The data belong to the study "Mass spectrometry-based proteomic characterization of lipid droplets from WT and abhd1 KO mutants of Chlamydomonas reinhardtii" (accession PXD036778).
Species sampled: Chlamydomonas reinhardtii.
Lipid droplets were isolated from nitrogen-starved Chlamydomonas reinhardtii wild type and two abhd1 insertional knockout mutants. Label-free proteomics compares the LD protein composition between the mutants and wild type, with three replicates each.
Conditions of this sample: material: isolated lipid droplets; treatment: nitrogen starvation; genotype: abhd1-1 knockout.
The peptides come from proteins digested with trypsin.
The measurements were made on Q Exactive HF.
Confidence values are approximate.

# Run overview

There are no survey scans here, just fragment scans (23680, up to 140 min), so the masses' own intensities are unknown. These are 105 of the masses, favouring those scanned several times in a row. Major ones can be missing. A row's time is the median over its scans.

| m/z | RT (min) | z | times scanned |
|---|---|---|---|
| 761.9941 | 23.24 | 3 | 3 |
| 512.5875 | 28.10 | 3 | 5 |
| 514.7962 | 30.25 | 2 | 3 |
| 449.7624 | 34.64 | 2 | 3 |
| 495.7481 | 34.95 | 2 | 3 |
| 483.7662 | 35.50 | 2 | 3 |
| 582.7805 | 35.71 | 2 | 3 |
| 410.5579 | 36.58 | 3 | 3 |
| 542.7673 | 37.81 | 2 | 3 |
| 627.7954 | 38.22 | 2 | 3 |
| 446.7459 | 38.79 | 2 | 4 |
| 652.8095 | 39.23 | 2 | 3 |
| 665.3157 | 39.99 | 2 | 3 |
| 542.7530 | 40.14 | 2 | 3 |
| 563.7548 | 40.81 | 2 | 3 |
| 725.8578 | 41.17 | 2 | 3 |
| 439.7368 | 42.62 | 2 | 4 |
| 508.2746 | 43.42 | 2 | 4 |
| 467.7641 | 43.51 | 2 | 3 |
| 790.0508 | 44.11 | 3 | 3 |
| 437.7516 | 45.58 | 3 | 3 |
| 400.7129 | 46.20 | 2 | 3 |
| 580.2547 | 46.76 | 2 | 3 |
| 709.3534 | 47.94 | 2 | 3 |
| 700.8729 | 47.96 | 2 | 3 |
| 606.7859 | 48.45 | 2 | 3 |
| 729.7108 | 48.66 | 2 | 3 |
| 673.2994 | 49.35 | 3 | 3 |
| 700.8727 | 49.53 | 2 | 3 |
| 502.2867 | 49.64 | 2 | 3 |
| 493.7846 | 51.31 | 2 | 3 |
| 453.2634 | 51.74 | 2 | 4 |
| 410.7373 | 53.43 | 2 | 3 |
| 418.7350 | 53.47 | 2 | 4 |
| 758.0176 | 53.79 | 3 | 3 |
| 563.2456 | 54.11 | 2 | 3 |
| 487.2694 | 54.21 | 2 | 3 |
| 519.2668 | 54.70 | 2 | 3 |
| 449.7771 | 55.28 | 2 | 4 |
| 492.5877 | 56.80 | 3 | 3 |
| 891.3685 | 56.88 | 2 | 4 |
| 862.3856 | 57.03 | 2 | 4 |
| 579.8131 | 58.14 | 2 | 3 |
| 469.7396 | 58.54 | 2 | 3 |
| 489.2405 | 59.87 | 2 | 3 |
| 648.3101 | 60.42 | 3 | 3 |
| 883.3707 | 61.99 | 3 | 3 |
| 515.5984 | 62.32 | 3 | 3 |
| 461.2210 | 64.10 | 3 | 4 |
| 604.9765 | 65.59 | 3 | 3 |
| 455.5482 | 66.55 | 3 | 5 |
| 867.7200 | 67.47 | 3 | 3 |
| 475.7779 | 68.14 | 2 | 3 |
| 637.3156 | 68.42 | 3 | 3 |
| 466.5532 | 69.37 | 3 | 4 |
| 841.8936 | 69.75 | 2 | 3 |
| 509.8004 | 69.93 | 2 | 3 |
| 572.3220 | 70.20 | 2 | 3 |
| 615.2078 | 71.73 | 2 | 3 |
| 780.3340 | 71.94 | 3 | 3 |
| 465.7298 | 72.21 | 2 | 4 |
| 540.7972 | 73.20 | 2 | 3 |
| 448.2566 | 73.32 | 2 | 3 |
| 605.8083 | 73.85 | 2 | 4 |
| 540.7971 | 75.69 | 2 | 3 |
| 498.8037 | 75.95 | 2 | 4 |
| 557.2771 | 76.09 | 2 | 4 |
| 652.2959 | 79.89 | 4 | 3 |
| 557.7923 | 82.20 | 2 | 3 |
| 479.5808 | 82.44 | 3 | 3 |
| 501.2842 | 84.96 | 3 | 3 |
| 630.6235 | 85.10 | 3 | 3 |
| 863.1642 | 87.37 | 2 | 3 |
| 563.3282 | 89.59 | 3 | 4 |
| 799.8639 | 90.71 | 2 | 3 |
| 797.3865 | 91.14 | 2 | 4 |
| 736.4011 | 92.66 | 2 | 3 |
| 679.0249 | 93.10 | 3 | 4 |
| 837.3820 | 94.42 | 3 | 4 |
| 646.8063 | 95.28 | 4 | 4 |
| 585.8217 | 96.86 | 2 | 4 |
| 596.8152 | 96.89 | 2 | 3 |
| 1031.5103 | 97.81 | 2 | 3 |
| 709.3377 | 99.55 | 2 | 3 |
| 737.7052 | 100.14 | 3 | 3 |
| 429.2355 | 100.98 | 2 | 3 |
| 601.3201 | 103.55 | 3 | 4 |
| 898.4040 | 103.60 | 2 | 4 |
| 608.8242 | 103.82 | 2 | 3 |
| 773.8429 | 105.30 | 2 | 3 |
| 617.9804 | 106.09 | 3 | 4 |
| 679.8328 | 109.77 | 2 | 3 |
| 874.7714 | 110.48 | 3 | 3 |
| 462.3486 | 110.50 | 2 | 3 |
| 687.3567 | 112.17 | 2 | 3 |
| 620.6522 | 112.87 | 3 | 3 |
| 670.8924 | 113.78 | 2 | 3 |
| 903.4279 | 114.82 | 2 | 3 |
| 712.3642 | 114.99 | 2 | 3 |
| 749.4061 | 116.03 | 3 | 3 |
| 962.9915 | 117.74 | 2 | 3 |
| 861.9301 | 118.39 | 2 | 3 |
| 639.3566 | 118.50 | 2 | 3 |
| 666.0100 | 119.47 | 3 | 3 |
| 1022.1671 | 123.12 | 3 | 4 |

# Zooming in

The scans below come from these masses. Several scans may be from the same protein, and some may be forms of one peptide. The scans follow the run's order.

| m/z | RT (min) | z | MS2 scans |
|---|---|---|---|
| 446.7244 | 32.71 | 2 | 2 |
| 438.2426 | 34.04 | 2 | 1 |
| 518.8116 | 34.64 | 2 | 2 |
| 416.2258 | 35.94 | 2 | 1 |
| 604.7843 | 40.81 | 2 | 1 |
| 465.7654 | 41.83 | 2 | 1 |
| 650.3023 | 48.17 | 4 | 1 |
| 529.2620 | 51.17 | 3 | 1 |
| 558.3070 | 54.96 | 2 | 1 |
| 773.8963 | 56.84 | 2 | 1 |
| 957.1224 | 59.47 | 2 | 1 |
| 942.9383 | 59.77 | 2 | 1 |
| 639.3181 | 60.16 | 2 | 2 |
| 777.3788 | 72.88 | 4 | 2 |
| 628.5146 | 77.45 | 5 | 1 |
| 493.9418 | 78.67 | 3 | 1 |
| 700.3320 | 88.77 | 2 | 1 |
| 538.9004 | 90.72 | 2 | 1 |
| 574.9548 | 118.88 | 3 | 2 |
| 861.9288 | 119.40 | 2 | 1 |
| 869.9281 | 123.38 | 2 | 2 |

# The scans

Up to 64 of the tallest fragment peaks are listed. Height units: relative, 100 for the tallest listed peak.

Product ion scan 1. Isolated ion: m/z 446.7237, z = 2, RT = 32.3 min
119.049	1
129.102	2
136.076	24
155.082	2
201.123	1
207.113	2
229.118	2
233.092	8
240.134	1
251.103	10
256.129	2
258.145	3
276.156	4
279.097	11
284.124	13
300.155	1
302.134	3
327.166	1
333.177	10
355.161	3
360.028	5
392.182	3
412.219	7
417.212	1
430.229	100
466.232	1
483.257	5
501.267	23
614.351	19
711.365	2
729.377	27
Best hit: YDLAPGEK
Assignment confidence: very high
Protein: Uncharacterized protein (CHLRE_02g115900v5, A0A2K3E3A6)
What each peak is: 276.16 y(2), 333.18 y(3), 430.23 y(4), 501.27 y(5), 614.35 y(6), 729.38 y(7), 279.10 b(2), 392.18 b(3), 129.10 y(1)-H2O, 258.15 y(2)-H2O, 412.22 y(4)-H2O, 483.26 y(5)-H2O, 711.37 y(7)-H2O, 251.10 a(2), 155.08 internal PG, 201.12 internal DL-CO, 229.12 internal DL, 284.12 internal PGE, 300.16 internal DLA, 355.16 internal APGE, 136.08 imm. Y

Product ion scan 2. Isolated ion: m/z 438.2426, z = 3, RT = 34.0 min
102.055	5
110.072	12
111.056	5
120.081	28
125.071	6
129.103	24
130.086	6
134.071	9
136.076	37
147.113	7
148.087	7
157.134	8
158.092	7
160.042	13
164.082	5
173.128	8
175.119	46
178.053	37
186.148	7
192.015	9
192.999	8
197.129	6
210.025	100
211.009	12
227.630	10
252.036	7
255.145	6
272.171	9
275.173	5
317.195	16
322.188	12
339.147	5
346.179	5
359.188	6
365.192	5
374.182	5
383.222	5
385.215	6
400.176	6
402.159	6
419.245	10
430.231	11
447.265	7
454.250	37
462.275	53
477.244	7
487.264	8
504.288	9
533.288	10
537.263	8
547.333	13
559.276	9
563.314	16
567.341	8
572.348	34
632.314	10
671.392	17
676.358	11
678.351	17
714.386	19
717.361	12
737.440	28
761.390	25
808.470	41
Best hit: FNDKAGLLHAAR
Assignment confidence: very high
Protein: Cytidyltransferase-like domain-containing protein (CHLRE_06g278116v5, A0A2K3DNV8)
What each peak is: 175.12 y(1), 317.20 y(3), 454.25 y(4), 227.63 y(4)²⁺, 567.34 y(5), 737.44 y(7), 808.47 y(8), 430.23 b(8)²⁺, 158.09 y(1)-NH3, 322.19 internal LHA, 110.07 imm. H, 120.08 imm. F

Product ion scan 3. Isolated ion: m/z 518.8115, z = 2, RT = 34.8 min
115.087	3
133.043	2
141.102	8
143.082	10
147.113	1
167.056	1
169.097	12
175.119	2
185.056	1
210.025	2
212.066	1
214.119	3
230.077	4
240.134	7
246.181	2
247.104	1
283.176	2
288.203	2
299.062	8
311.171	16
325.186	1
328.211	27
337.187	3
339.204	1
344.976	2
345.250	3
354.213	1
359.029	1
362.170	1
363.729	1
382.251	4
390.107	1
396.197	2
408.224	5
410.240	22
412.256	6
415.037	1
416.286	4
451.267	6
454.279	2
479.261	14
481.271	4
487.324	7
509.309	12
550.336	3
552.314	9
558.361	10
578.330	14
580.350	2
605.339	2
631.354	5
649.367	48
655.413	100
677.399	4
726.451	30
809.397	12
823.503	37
Best hit: AAAPAPAAAVVK
Assignment confidence: very high
Protein: Uncharacterized protein (CHLRE_03g167101v5, A0A2K3DWT3)
What each peak is: 147.11 y(1), 246.18 y(2), 345.25 y(3), 416.29 y(4), 487.32 y(5), 558.36 y(6), 655.41 y(7), 328.21 y(7)²⁺, 726.45 y(8), 363.73 y(8)²⁺, 823.50 y(9), 412.26 y(9)²⁺, 143.08 b(2), 214.12 b(3), 311.17 b(4), 479.26 b(6), 115.09 a(2), 283.18 a(4), 141.10 internal AP-CO, 169.10 internal AP, 240.13 internal AAP, 337.19 internal APAP, 408.22 internal PAPAA, 410.24 internal PAAAV, 509.31 internal PAAAVV
Another precursor seems to contribute: DNC(+57.02)PTYLR/2 at m/z 519.74, with 175.12 y(1), 230.08 b(2), 288.20 y(2), 390.11 b(3), 451.27 y(3), 552.31 y(4), 649.37 y(5), 809.40 y(6)

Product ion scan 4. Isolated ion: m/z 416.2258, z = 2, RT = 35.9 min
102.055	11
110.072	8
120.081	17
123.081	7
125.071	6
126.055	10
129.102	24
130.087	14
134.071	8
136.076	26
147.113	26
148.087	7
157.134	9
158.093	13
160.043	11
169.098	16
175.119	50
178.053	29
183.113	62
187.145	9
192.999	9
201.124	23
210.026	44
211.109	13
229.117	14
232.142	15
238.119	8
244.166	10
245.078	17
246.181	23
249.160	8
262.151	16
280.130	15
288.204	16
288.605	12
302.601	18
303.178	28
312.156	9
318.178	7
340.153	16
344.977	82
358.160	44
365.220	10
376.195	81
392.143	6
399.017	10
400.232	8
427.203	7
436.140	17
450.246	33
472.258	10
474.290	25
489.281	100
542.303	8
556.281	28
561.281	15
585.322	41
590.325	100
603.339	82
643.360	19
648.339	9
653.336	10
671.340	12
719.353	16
Best hit: EVEDLVK
Assignment confidence: high
Protein: Uncharacterized protein (CHLRE_11g467640v5, A8JA22)
What each peak is: 147.11 y(1), 246.18 y(2), 474.29 y(4), 603.34 y(5), 229.12 b(2), 358.16 b(3), 129.10 y(1)-H2O, 130.09 y(1)-NH3, 585.32 y(5)-H2O, 211.11 b(2)-H2O, 340.15 b(3)-H2O, 102.06 a(1), 201.12 a(2)

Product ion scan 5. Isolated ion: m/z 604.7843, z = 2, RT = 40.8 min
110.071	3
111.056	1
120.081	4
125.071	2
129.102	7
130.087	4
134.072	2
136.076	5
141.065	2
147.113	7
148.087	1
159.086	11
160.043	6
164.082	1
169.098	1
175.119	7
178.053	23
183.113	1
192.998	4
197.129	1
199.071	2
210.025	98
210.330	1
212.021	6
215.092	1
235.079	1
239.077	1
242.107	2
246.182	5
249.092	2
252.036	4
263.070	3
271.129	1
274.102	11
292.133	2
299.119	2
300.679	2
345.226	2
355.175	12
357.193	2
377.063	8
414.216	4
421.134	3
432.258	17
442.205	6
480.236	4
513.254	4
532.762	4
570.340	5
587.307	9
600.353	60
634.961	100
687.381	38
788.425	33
Best hit: TGDM(+15.99)TSPAWVK
Assignment confidence: very high
Protein: Ubiquinol oxidase (CHLRE_03g172500v5, A8IEF7)
What each peak is: 147.11 y(1), 246.18 y(2), 432.26 y(3), 600.35 y(5), 300.68 y(5)²⁺, 687.38 y(6), 788.43 y(7), 274.10 b(3), 421.13 b(4), 129.10 y(1)-H2O, 130.09 y(1)-NH3, 141.07 b(2)-H2O, 355.18 internal PAW, 357.19 internal AWV, 442.21 internal SPAW

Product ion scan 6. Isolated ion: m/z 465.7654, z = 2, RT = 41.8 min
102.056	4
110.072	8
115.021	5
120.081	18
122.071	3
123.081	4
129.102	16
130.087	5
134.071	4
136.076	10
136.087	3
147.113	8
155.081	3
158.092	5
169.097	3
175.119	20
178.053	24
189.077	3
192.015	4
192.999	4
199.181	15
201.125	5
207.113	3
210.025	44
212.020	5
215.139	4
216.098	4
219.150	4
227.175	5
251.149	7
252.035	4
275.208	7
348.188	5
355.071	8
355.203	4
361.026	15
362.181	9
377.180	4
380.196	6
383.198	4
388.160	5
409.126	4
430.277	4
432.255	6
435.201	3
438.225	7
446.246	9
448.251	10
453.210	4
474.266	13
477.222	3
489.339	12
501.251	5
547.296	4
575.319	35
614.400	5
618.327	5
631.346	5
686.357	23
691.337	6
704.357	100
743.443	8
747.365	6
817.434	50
Best hit: no reliable match

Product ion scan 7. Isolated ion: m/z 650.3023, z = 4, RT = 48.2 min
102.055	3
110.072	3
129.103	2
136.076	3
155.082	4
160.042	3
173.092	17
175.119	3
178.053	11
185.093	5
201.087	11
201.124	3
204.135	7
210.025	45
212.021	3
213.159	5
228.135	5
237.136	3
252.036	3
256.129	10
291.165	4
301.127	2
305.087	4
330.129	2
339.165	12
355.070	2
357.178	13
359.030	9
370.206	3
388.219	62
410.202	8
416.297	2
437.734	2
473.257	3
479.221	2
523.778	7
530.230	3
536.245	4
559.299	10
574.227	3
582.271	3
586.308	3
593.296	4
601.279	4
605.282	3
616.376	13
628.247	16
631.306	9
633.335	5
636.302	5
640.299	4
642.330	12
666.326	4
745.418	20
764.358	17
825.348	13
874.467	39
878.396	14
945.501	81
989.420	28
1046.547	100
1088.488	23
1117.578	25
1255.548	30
Best hit: AEEVQVHYAGTAAQQHNNFDPSGK
Assignment confidence: high
Protein: Uncharacterized protein (CHLRE_02g115900v5, A0A2K3E3A6)
What each peak is: 204.14 y(2), 291.17 y(3), 388.22 y(4), 764.36 y(7), 878.40 y(8), 201.09 b(2), 330.13 b(3), 129.10 y(1)-H2O, 370.21 y(4)-H2O, 173.09 a(2), 339.17 internal EVQ-H2O, 357.18 internal EVQ, 102.06 imm. E, 110.07 imm. H, 136.08 imm. Y

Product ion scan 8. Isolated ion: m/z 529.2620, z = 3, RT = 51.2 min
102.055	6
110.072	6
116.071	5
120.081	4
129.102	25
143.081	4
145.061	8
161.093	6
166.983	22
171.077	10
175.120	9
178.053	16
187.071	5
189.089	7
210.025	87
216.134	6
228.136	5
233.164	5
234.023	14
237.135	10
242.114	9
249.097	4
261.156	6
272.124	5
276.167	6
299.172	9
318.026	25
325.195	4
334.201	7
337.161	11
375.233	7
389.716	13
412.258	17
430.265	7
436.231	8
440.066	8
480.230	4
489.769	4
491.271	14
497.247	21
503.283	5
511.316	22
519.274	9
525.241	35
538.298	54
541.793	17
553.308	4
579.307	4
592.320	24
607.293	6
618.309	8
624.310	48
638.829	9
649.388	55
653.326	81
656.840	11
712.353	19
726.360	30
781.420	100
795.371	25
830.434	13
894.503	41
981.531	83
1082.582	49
Best hit: SGEETTSLKDYVTR
Assignment confidence: very high
Protein: Histidine kinase/HSP90-like ATPase domain-containing protein (CHLRE_09g386750v5, A8J1U1)
What each peak is: 175.12 y(1), 276.17 y(2), 375.23 y(3), 538.30 y(4), 653.33 y(5), 781.42 y(6), 894.50 y(7), 981.53 y(8), 491.27 y(8)²⁺, 1082.58 y(9), 541.79 y(9)²⁺, 592.32 y(10)²⁺, 656.84 y(11)²⁺, 145.06 b(2), 712.35 y(12)-H2O²⁺, 161.09 internal TS-CO, 171.08 internal TS-H2O, 187.07 internal GE, 189.09 internal TS, 430.27 internal TSLK, 102.06 imm. E
Another precursor seems to contribute: VQALEEANNDLENK/3 at m/z 529.59, with 228.14 b(2), 261.16 y(2), 299.17 b(3), 412.26 b(4), 503.28 y(4), 618.31 y(5)

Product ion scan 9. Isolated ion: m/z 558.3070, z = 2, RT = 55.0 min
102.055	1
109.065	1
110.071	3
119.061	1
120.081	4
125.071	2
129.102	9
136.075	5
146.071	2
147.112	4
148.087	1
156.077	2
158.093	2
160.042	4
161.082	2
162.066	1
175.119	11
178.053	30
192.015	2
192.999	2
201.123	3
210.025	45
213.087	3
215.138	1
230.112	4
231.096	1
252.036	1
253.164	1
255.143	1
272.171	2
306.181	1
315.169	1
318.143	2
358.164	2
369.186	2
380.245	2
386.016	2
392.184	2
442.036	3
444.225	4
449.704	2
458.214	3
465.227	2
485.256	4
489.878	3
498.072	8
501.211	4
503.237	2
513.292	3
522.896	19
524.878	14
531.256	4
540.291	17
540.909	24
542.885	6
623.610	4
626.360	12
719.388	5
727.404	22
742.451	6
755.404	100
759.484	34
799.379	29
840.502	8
Best hit: no reliable match

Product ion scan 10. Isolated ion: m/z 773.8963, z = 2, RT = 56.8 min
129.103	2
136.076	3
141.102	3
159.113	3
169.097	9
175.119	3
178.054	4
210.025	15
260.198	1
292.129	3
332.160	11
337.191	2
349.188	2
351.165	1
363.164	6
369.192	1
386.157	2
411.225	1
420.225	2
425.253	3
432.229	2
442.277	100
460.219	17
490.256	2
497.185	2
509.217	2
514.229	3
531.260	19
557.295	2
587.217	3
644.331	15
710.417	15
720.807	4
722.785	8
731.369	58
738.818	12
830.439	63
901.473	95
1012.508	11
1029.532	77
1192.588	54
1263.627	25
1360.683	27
Best hit: SVPAYQAVSSDPAVR
Assignment confidence: very high
Protein: Uncharacterized protein (CHLRE_13g591951v5, A0A2K3D154)
What each peak is: 175.12 y(1), 442.28 y(4), 557.30 y(5), 644.33 y(6), 731.37 y(7), 830.44 y(8), 901.47 y(9), 1029.53 y(10), 1192.59 y(11), 1263.63 y(12), 1360.68 y(13), 425.25 y(4)-NH3, 1012.51 y(10)-NH3, 169.10 b(2)-H2O, 337.19 b(4)-H2O, 159.11 a(2), 292.13 internal YQ, 332.16 internal PAY, 363.16 internal AYQ, 460.22 internal PAYQ, 136.08 imm. Y

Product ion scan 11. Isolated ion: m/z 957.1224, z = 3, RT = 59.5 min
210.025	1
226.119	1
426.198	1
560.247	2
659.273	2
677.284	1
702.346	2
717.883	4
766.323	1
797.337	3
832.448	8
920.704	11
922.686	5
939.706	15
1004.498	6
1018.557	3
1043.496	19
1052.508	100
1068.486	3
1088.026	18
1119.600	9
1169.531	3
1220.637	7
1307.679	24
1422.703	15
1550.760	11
Best hit: STSGSGFAAPGAAEQQDSTTSVSKEELAR
Assignment confidence: high
Protein: Uncharacterized protein (CHLRE_09g386740v5, A0A2K3DCG6)
What each peak is: 832.45 y(7), 1018.56 y(9), 1119.60 y(10), 1220.64 y(11), 1307.68 y(12), 1422.70 y(13), 1550.76 y(14), 1052.51 y(20)²⁺, 1088.03 y(21)²⁺, 766.32 b(9), 1043.50 y(20)-H2O²⁺, 677.28 b(8)-H2O, 226.12 internal APG, 426.20 internal PGAAE

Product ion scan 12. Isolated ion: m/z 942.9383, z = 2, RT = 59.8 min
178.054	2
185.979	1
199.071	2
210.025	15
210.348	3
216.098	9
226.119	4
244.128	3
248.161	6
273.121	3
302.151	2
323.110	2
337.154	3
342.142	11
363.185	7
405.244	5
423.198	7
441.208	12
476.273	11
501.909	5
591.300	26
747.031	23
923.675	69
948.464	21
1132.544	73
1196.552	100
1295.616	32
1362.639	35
Best hit: SQGSVMVTM(+15.99)SGNVDIDTK
Assignment confidence: very high
Protein: Uncharacterized protein (CHLRE_02g115900v5, A0A2K3E3A6)
What each peak is: 248.16 y(2), 363.19 y(3), 476.27 y(4), 591.30 y(5), 948.46 y(9), 1196.55 y(11), 1295.62 y(12), 216.10 b(2), 273.12 b(3), 1132.54 y(11)-CH4SO, 199.07 b(2)-NH3, 342.14 b(4)-H2O, 441.21 b(5)-H2O, 226.12 internal GSV-H2O, 244.13 internal GSV

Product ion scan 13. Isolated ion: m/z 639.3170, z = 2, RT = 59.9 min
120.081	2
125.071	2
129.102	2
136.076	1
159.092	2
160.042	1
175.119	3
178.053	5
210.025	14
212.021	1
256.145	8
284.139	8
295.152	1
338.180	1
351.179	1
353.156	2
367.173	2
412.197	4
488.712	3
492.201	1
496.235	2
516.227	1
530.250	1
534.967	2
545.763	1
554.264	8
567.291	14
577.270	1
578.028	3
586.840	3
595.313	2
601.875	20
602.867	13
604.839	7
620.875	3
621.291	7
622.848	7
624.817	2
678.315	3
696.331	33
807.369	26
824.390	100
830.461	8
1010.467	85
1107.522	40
Best hit: VAPWQETQYR
Assignment confidence: very high
Protein: Uncharacterized protein (CHLRE_16g673505v5, A8J3C5)
What each peak is: 175.12 y(1), 338.18 y(2), 567.29 y(4), 696.33 y(5), 824.39 y(6), 1010.47 y(7), 1107.52 y(8), 554.26 y(8)²⁺, 678.32 y(5)-H2O, 807.37 y(6)-NH3, 256.15 internal PW-CO, 284.14 internal PW, 412.20 internal PWQ, 136.08 imm. Y, 159.09 imm. W

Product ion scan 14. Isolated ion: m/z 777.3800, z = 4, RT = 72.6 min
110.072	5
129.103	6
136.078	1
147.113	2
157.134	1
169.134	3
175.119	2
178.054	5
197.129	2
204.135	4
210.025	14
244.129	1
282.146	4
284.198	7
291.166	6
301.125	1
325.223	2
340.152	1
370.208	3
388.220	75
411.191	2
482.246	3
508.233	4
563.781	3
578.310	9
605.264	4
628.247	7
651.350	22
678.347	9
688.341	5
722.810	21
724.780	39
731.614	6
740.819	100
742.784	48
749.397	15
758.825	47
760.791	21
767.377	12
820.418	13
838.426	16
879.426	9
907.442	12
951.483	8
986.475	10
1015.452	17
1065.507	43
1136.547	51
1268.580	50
Against scan 7, this peptide measures about 508.31 Da heavier. The peaks in common include scan 7's y(2), y(3) and y(4). Shifted by that mass: that scan's b(3) to 838.43 (b(8) here).
Best hit: (+42.01)-AAPVKAEEVQVHYAGTAAQQHNNFDPSGK
Assignment confidence: high
Protein: Uncharacterized protein (CHLRE_02g115900v5, A0A2K3E3A6)
What each peak is: 147.11 y(1), 204.14 y(2), 291.17 y(3), 388.22 y(4), 1015.45 y(9), 508.23 y(9)²⁺, 282.15 b(3), 838.43 b(8), 651.35 b(12)²⁺, 129.10 y(1)-H2O, 370.21 y(4)-H2O, 820.42 b(8)-H2O, 244.13 internal TAA, 325.22 internal PVK, 110.07 imm. H, 136.08 imm. Y

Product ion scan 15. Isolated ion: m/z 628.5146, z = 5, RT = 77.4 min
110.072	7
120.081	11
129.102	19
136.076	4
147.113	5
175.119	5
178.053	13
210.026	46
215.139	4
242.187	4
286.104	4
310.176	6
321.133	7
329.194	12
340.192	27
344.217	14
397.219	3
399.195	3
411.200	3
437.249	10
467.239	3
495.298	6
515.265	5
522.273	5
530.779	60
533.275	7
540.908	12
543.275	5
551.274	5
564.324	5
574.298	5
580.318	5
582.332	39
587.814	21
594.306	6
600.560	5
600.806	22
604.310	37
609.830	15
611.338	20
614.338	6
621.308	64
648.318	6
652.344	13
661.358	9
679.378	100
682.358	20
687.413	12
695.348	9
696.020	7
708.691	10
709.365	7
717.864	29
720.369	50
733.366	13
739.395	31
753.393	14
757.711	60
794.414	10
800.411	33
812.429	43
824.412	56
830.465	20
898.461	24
Best hit: (+42.01)-AAPVKAEDVHFVGAAAQQHNNFDPSGKYK
Assignment confidence: very high
Protein: a variant or close relative of Uncharacterized protein (CHLRE_02g115900v5, A0A2K3E3A6)
What each peak is: 147.11 y(1), 310.18 y(2), 495.30 y(4), 582.33 y(5), 679.38 y(6), 340.19 y(6)²⁺, 794.41 y(7), 824.41 b(8), 530.78 b(10)²⁺, 604.31 b(11)²⁺, 682.36 b(13)²⁺, 717.86 b(14)²⁺, 753.39 b(15)²⁺, 695.35 b(20)³⁺, 733.37 b(21)³⁺, 129.10 y(1)-H2O, 564.32 y(5)-H2O, 661.36 y(6)-H2O, 709.37 b(14)-NH3²⁺, 533.28 internal PSGKY, 110.07 imm. H, 120.08 imm. F, 136.08 imm. Y

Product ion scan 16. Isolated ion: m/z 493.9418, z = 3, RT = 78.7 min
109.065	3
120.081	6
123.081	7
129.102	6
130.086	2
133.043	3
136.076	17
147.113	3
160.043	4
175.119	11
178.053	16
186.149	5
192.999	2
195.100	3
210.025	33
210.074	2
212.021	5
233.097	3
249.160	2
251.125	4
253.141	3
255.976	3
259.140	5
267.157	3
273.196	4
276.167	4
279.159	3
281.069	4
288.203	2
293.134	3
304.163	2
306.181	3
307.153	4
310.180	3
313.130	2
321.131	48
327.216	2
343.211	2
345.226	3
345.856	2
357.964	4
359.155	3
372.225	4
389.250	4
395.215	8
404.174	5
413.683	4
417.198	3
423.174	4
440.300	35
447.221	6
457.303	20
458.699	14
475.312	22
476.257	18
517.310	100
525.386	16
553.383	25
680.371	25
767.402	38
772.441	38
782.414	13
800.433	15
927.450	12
Best hit: GRLLIC(+57.02)SYGAITR
Assignment confidence: very high
Protein: Uncharacterized protein (CHLRE_02g115900v5, A0A2K3E3A6)
What each peak is: 175.12 y(1), 276.17 y(2), 389.25 y(3), 517.31 y(5), 680.37 y(6), 767.40 y(7), 927.45 y(8), 327.22 b(3), 440.30 b(4), 553.38 b(5), 800.43 b(7), 259.14 y(2)-NH3, 372.23 y(3)-NH3, 525.39 a(5), 133.04 imm. C(cam), 136.08 imm. Y

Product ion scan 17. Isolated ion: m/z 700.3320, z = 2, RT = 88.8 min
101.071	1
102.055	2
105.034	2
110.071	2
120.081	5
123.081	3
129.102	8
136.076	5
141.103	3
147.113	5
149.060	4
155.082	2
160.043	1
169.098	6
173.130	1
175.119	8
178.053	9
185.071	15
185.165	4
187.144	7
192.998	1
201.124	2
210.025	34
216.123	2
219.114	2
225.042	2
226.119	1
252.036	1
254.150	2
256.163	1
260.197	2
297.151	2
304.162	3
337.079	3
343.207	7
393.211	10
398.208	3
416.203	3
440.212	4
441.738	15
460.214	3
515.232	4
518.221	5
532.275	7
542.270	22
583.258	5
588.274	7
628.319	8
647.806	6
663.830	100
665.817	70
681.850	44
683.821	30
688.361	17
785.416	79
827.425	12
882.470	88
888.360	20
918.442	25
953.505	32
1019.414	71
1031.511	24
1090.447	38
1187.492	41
Best hit: IVPAMC(+57.02)ADYGFR
Assignment confidence: high
Protein: Ubiquinol oxidase (CHLRE_03g172500v5, A8IEF7)
What each peak is: 175.12 y(1), 542.27 y(4), 888.36 y(7), 1019.41 y(8), 1090.45 y(9), 1187.49 y(10), 185.17 a(2), 120.08 imm. F, 136.08 imm. Y

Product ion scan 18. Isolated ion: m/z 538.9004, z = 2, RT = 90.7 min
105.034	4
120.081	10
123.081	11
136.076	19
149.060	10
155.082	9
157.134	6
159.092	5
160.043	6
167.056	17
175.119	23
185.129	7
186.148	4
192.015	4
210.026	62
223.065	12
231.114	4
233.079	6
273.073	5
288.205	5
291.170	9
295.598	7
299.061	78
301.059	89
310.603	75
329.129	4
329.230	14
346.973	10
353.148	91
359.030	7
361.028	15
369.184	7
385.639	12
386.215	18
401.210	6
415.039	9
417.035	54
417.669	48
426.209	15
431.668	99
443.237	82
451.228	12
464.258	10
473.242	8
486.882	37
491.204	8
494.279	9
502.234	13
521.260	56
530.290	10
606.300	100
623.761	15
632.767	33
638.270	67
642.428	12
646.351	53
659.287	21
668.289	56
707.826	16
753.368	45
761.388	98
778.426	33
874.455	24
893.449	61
Best hit: unknown

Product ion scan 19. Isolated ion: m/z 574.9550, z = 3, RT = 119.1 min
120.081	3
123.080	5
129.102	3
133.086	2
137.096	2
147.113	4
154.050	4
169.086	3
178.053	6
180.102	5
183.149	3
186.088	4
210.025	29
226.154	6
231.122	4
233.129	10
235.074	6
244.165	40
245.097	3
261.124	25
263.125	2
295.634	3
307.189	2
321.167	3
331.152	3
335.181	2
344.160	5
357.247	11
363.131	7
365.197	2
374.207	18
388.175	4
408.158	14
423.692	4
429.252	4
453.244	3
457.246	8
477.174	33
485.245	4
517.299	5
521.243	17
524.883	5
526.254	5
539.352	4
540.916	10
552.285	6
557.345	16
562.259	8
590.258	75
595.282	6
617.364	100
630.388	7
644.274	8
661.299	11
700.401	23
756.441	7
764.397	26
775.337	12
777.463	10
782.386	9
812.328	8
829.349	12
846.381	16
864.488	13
Best hit: SM(+15.99)QNLANALM(+15.99)PYLPK
Assignment confidence: very high
Protein: a variant or close relative of Uncharacterized protein (CHLRE_02g115900v5, A0A2K3E3A6)
What each peak is: 147.11 y(1), 244.17 y(2), 357.25 y(3), 617.36 y(5), 764.40 y(6), 235.07 b(2), 363.13 b(3), 477.17 b(4), 590.26 b(5), 661.30 b(6), 775.34 b(7), 846.38 b(8), 129.10 y(1)-H2O, 226.15 y(2)-H2O, 700.40 y(6)-CH4SO, 644.27 b(6)-NH3, 829.35 b(8)-NH3, 186.09 internal AN, 233.13 internal LM(+15.99)-CO, 245.10 internal M(+15.99)P, 261.12 internal LM(+15.99), 374.21 internal PYL, 408.16 internal M(+15.99)PY, 521.24 internal LM(+15.99)PY

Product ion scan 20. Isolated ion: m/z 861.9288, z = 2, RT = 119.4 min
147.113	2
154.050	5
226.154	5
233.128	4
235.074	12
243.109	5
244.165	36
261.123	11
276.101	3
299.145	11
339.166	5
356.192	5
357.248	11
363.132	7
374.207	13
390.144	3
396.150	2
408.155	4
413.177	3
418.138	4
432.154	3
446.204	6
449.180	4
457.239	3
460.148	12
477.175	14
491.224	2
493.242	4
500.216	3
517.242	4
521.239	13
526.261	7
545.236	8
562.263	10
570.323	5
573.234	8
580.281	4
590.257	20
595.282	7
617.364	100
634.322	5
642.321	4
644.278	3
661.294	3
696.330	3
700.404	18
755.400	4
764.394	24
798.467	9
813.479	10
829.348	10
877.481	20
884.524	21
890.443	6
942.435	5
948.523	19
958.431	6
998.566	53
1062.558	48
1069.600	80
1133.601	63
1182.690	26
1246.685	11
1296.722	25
The same neutral mass as scan 19, in a different charge state and at about the same time. Recurring here: scan 19's b(4), b(5), b(6), y(1), y(2), y(3), y(5) and y(6).
Best hit: SM(+15.99)QNLANALM(+15.99)PYLPK
Assignment confidence: very high
Protein: a variant or close relative of Uncharacterized protein (CHLRE_02g115900v5, A0A2K3E3A6)
What each peak is: 147.11 y(1), 244.17 y(2), 357.25 y(3), 617.36 y(5), 764.39 y(6), 877.48 y(7), 948.52 y(8), 1062.56 y(9), 1133.60 y(10), 1246.69 y(11), 235.07 b(2), 363.13 b(3), 477.18 b(4), 590.26 b(5), 661.29 b(6), 226.15 y(2)-H2O, 700.40 y(6)-CH4SO, 813.48 y(7)-CH4SO, 884.52 y(8)-CH4SO, 998.57 y(9)-CH4SO, 1069.60 y(10)-CH4SO, 1182.69 y(11)-CH4SO, 1296.72 y(12)-CH4SO, 413.18 b(4)-CH4SO, 460.15 b(4)-NH3, 526.26 b(5)-CH4SO, 573.23 b(5)-NH3, 829.35 b(8)-NH3, 942.44 b(9)-NH3, 449.18 a(4), 562.26 a(5), 243.11 internal QN, 261.12 internal LM(+15.99), 276.10 internal M(+15.99)Q, 356.19 internal QNL, 374.21 internal PYL, 390.14 internal M(+15.99)QN, 408.16 internal M(+15.99)PY, 446.20 internal NALM(+15.99), 521.24 internal LM(+15.99)PY

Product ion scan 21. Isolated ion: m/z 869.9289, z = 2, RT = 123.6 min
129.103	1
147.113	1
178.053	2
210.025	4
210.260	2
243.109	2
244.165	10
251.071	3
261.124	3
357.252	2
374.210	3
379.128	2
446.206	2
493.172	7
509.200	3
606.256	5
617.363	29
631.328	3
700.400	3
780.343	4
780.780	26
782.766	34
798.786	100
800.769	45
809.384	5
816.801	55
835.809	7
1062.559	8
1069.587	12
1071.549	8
Compared with scan 19, the neutral mass is about 16.00 Da heavier. Shared peaks include that scan's y(1), y(2), y(3) and y(5). Shifted by that mass: scan 19's b(2) to 251.07, b(3) to 379.13, b(4) to 493.17, b(5) to 606.26.
Best hit: SM(+31.99)QNLANALM(+15.99)PYLPK
Assignment confidence: high
Protein: a variant or close relative of Uncharacterized protein (CHLRE_02g115900v5, A0A2K3E3A6)
What each peak is: 147.11 y(1), 244.17 y(2), 357.25 y(3), 617.36 y(5), 1062.56 y(9), 251.07 b(2), 379.13 b(3), 493.17 b(4), 606.26 b(5), 129.10 y(1)-H2O, 700.40 y(6)-CH4SO

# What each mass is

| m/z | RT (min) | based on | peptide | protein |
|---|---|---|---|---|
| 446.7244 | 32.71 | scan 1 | YDLAPGEK | Uncharacterized protein (A0A2K3E3A6) |
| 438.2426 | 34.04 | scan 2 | FNDKAGLLHAAR | Cytidyltransferase-like domain-containing protein (A0A2K3DNV8) |
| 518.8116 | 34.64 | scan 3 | AAAPAPAAAVVK | Uncharacterized protein (A0A2K3DWT3) |
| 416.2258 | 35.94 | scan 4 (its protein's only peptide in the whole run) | EVEDLVK | Uncharacterized protein (A8JA22) (rests on one peptide) |
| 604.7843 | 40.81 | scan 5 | TGDM(+15.99)TSPAWVK | Ubiquinol oxidase (A8IEF7) |
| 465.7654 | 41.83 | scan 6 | unknown | - |
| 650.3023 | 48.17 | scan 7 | AEEVQVHYAGTAAQQHNNFDPSGK | Uncharacterized protein (A0A2K3E3A6) |
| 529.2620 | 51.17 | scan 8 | SGEETTSLKDYVTR | Histidine kinase/HSP90-like ATPase domain-containing protein (A8J1U1) |
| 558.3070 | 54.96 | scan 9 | unknown | - |
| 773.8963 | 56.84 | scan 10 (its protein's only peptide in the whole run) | SVPAYQAVSSDPAVR | Uncharacterized protein (A0A2K3D154) (rests on one peptide) |
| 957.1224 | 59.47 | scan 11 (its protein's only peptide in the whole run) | STSGSGFAAPGAAEQQDSTTSVSKEELAR | Uncharacterized protein (A0A2K3DCG6) (rests on one peptide) |
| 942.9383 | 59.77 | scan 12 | SQGSVMVTM(+15.99)SGNVDIDTK | Uncharacterized protein (A0A2K3E3A6) |
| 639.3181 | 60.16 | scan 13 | VAPWQETQYR | Uncharacterized protein (A8J3C5) |
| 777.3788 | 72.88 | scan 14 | (+42.01)-AAPVKAEEVQVHYAGTAAQQHNNFDPSGK | Uncharacterized protein (A0A2K3E3A6) |
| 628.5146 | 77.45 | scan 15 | (+42.01)-AAPVKAEDVHFVGAAAQQHNNFDPSGKYK | a variant or close relative of Uncharacterized protein (A0A2K3E3A6) |
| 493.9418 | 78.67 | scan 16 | GRLLIC(+57.02)SYGAITR | Uncharacterized protein (A0A2K3E3A6) |
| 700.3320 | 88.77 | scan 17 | IVPAMC(+57.02)ADYGFR | Ubiquinol oxidase (A8IEF7) |
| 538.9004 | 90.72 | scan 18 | unknown | - |
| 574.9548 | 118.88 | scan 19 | SM(+15.99)QNLANALM(+15.99)PYLPK | a variant or close relative of Uncharacterized protein (A0A2K3E3A6) |
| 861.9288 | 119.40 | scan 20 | SM(+15.99)QNLANALM(+15.99)PYLPK | a variant or close relative of Uncharacterized protein (A0A2K3E3A6) |
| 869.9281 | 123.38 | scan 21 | SM(+31.99)QNLANALM(+15.99)PYLPK | a variant or close relative of Uncharacterized protein (A0A2K3E3A6) |

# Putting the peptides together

- Scans 1, 7, 12, 14, 15, 16, 19, 20 and 21: 7 peptides of Uncharacterized protein (CHLRE_02g115900v5, A0A2K3E3A6) or of its close relatives.
- Scans 5 and 17: 2 peptides of Ubiquinol oxidase (CHLRE_03g172500v5, A8IEF7). These scans cover residues 49-60 and 184-194 of its 416 residues.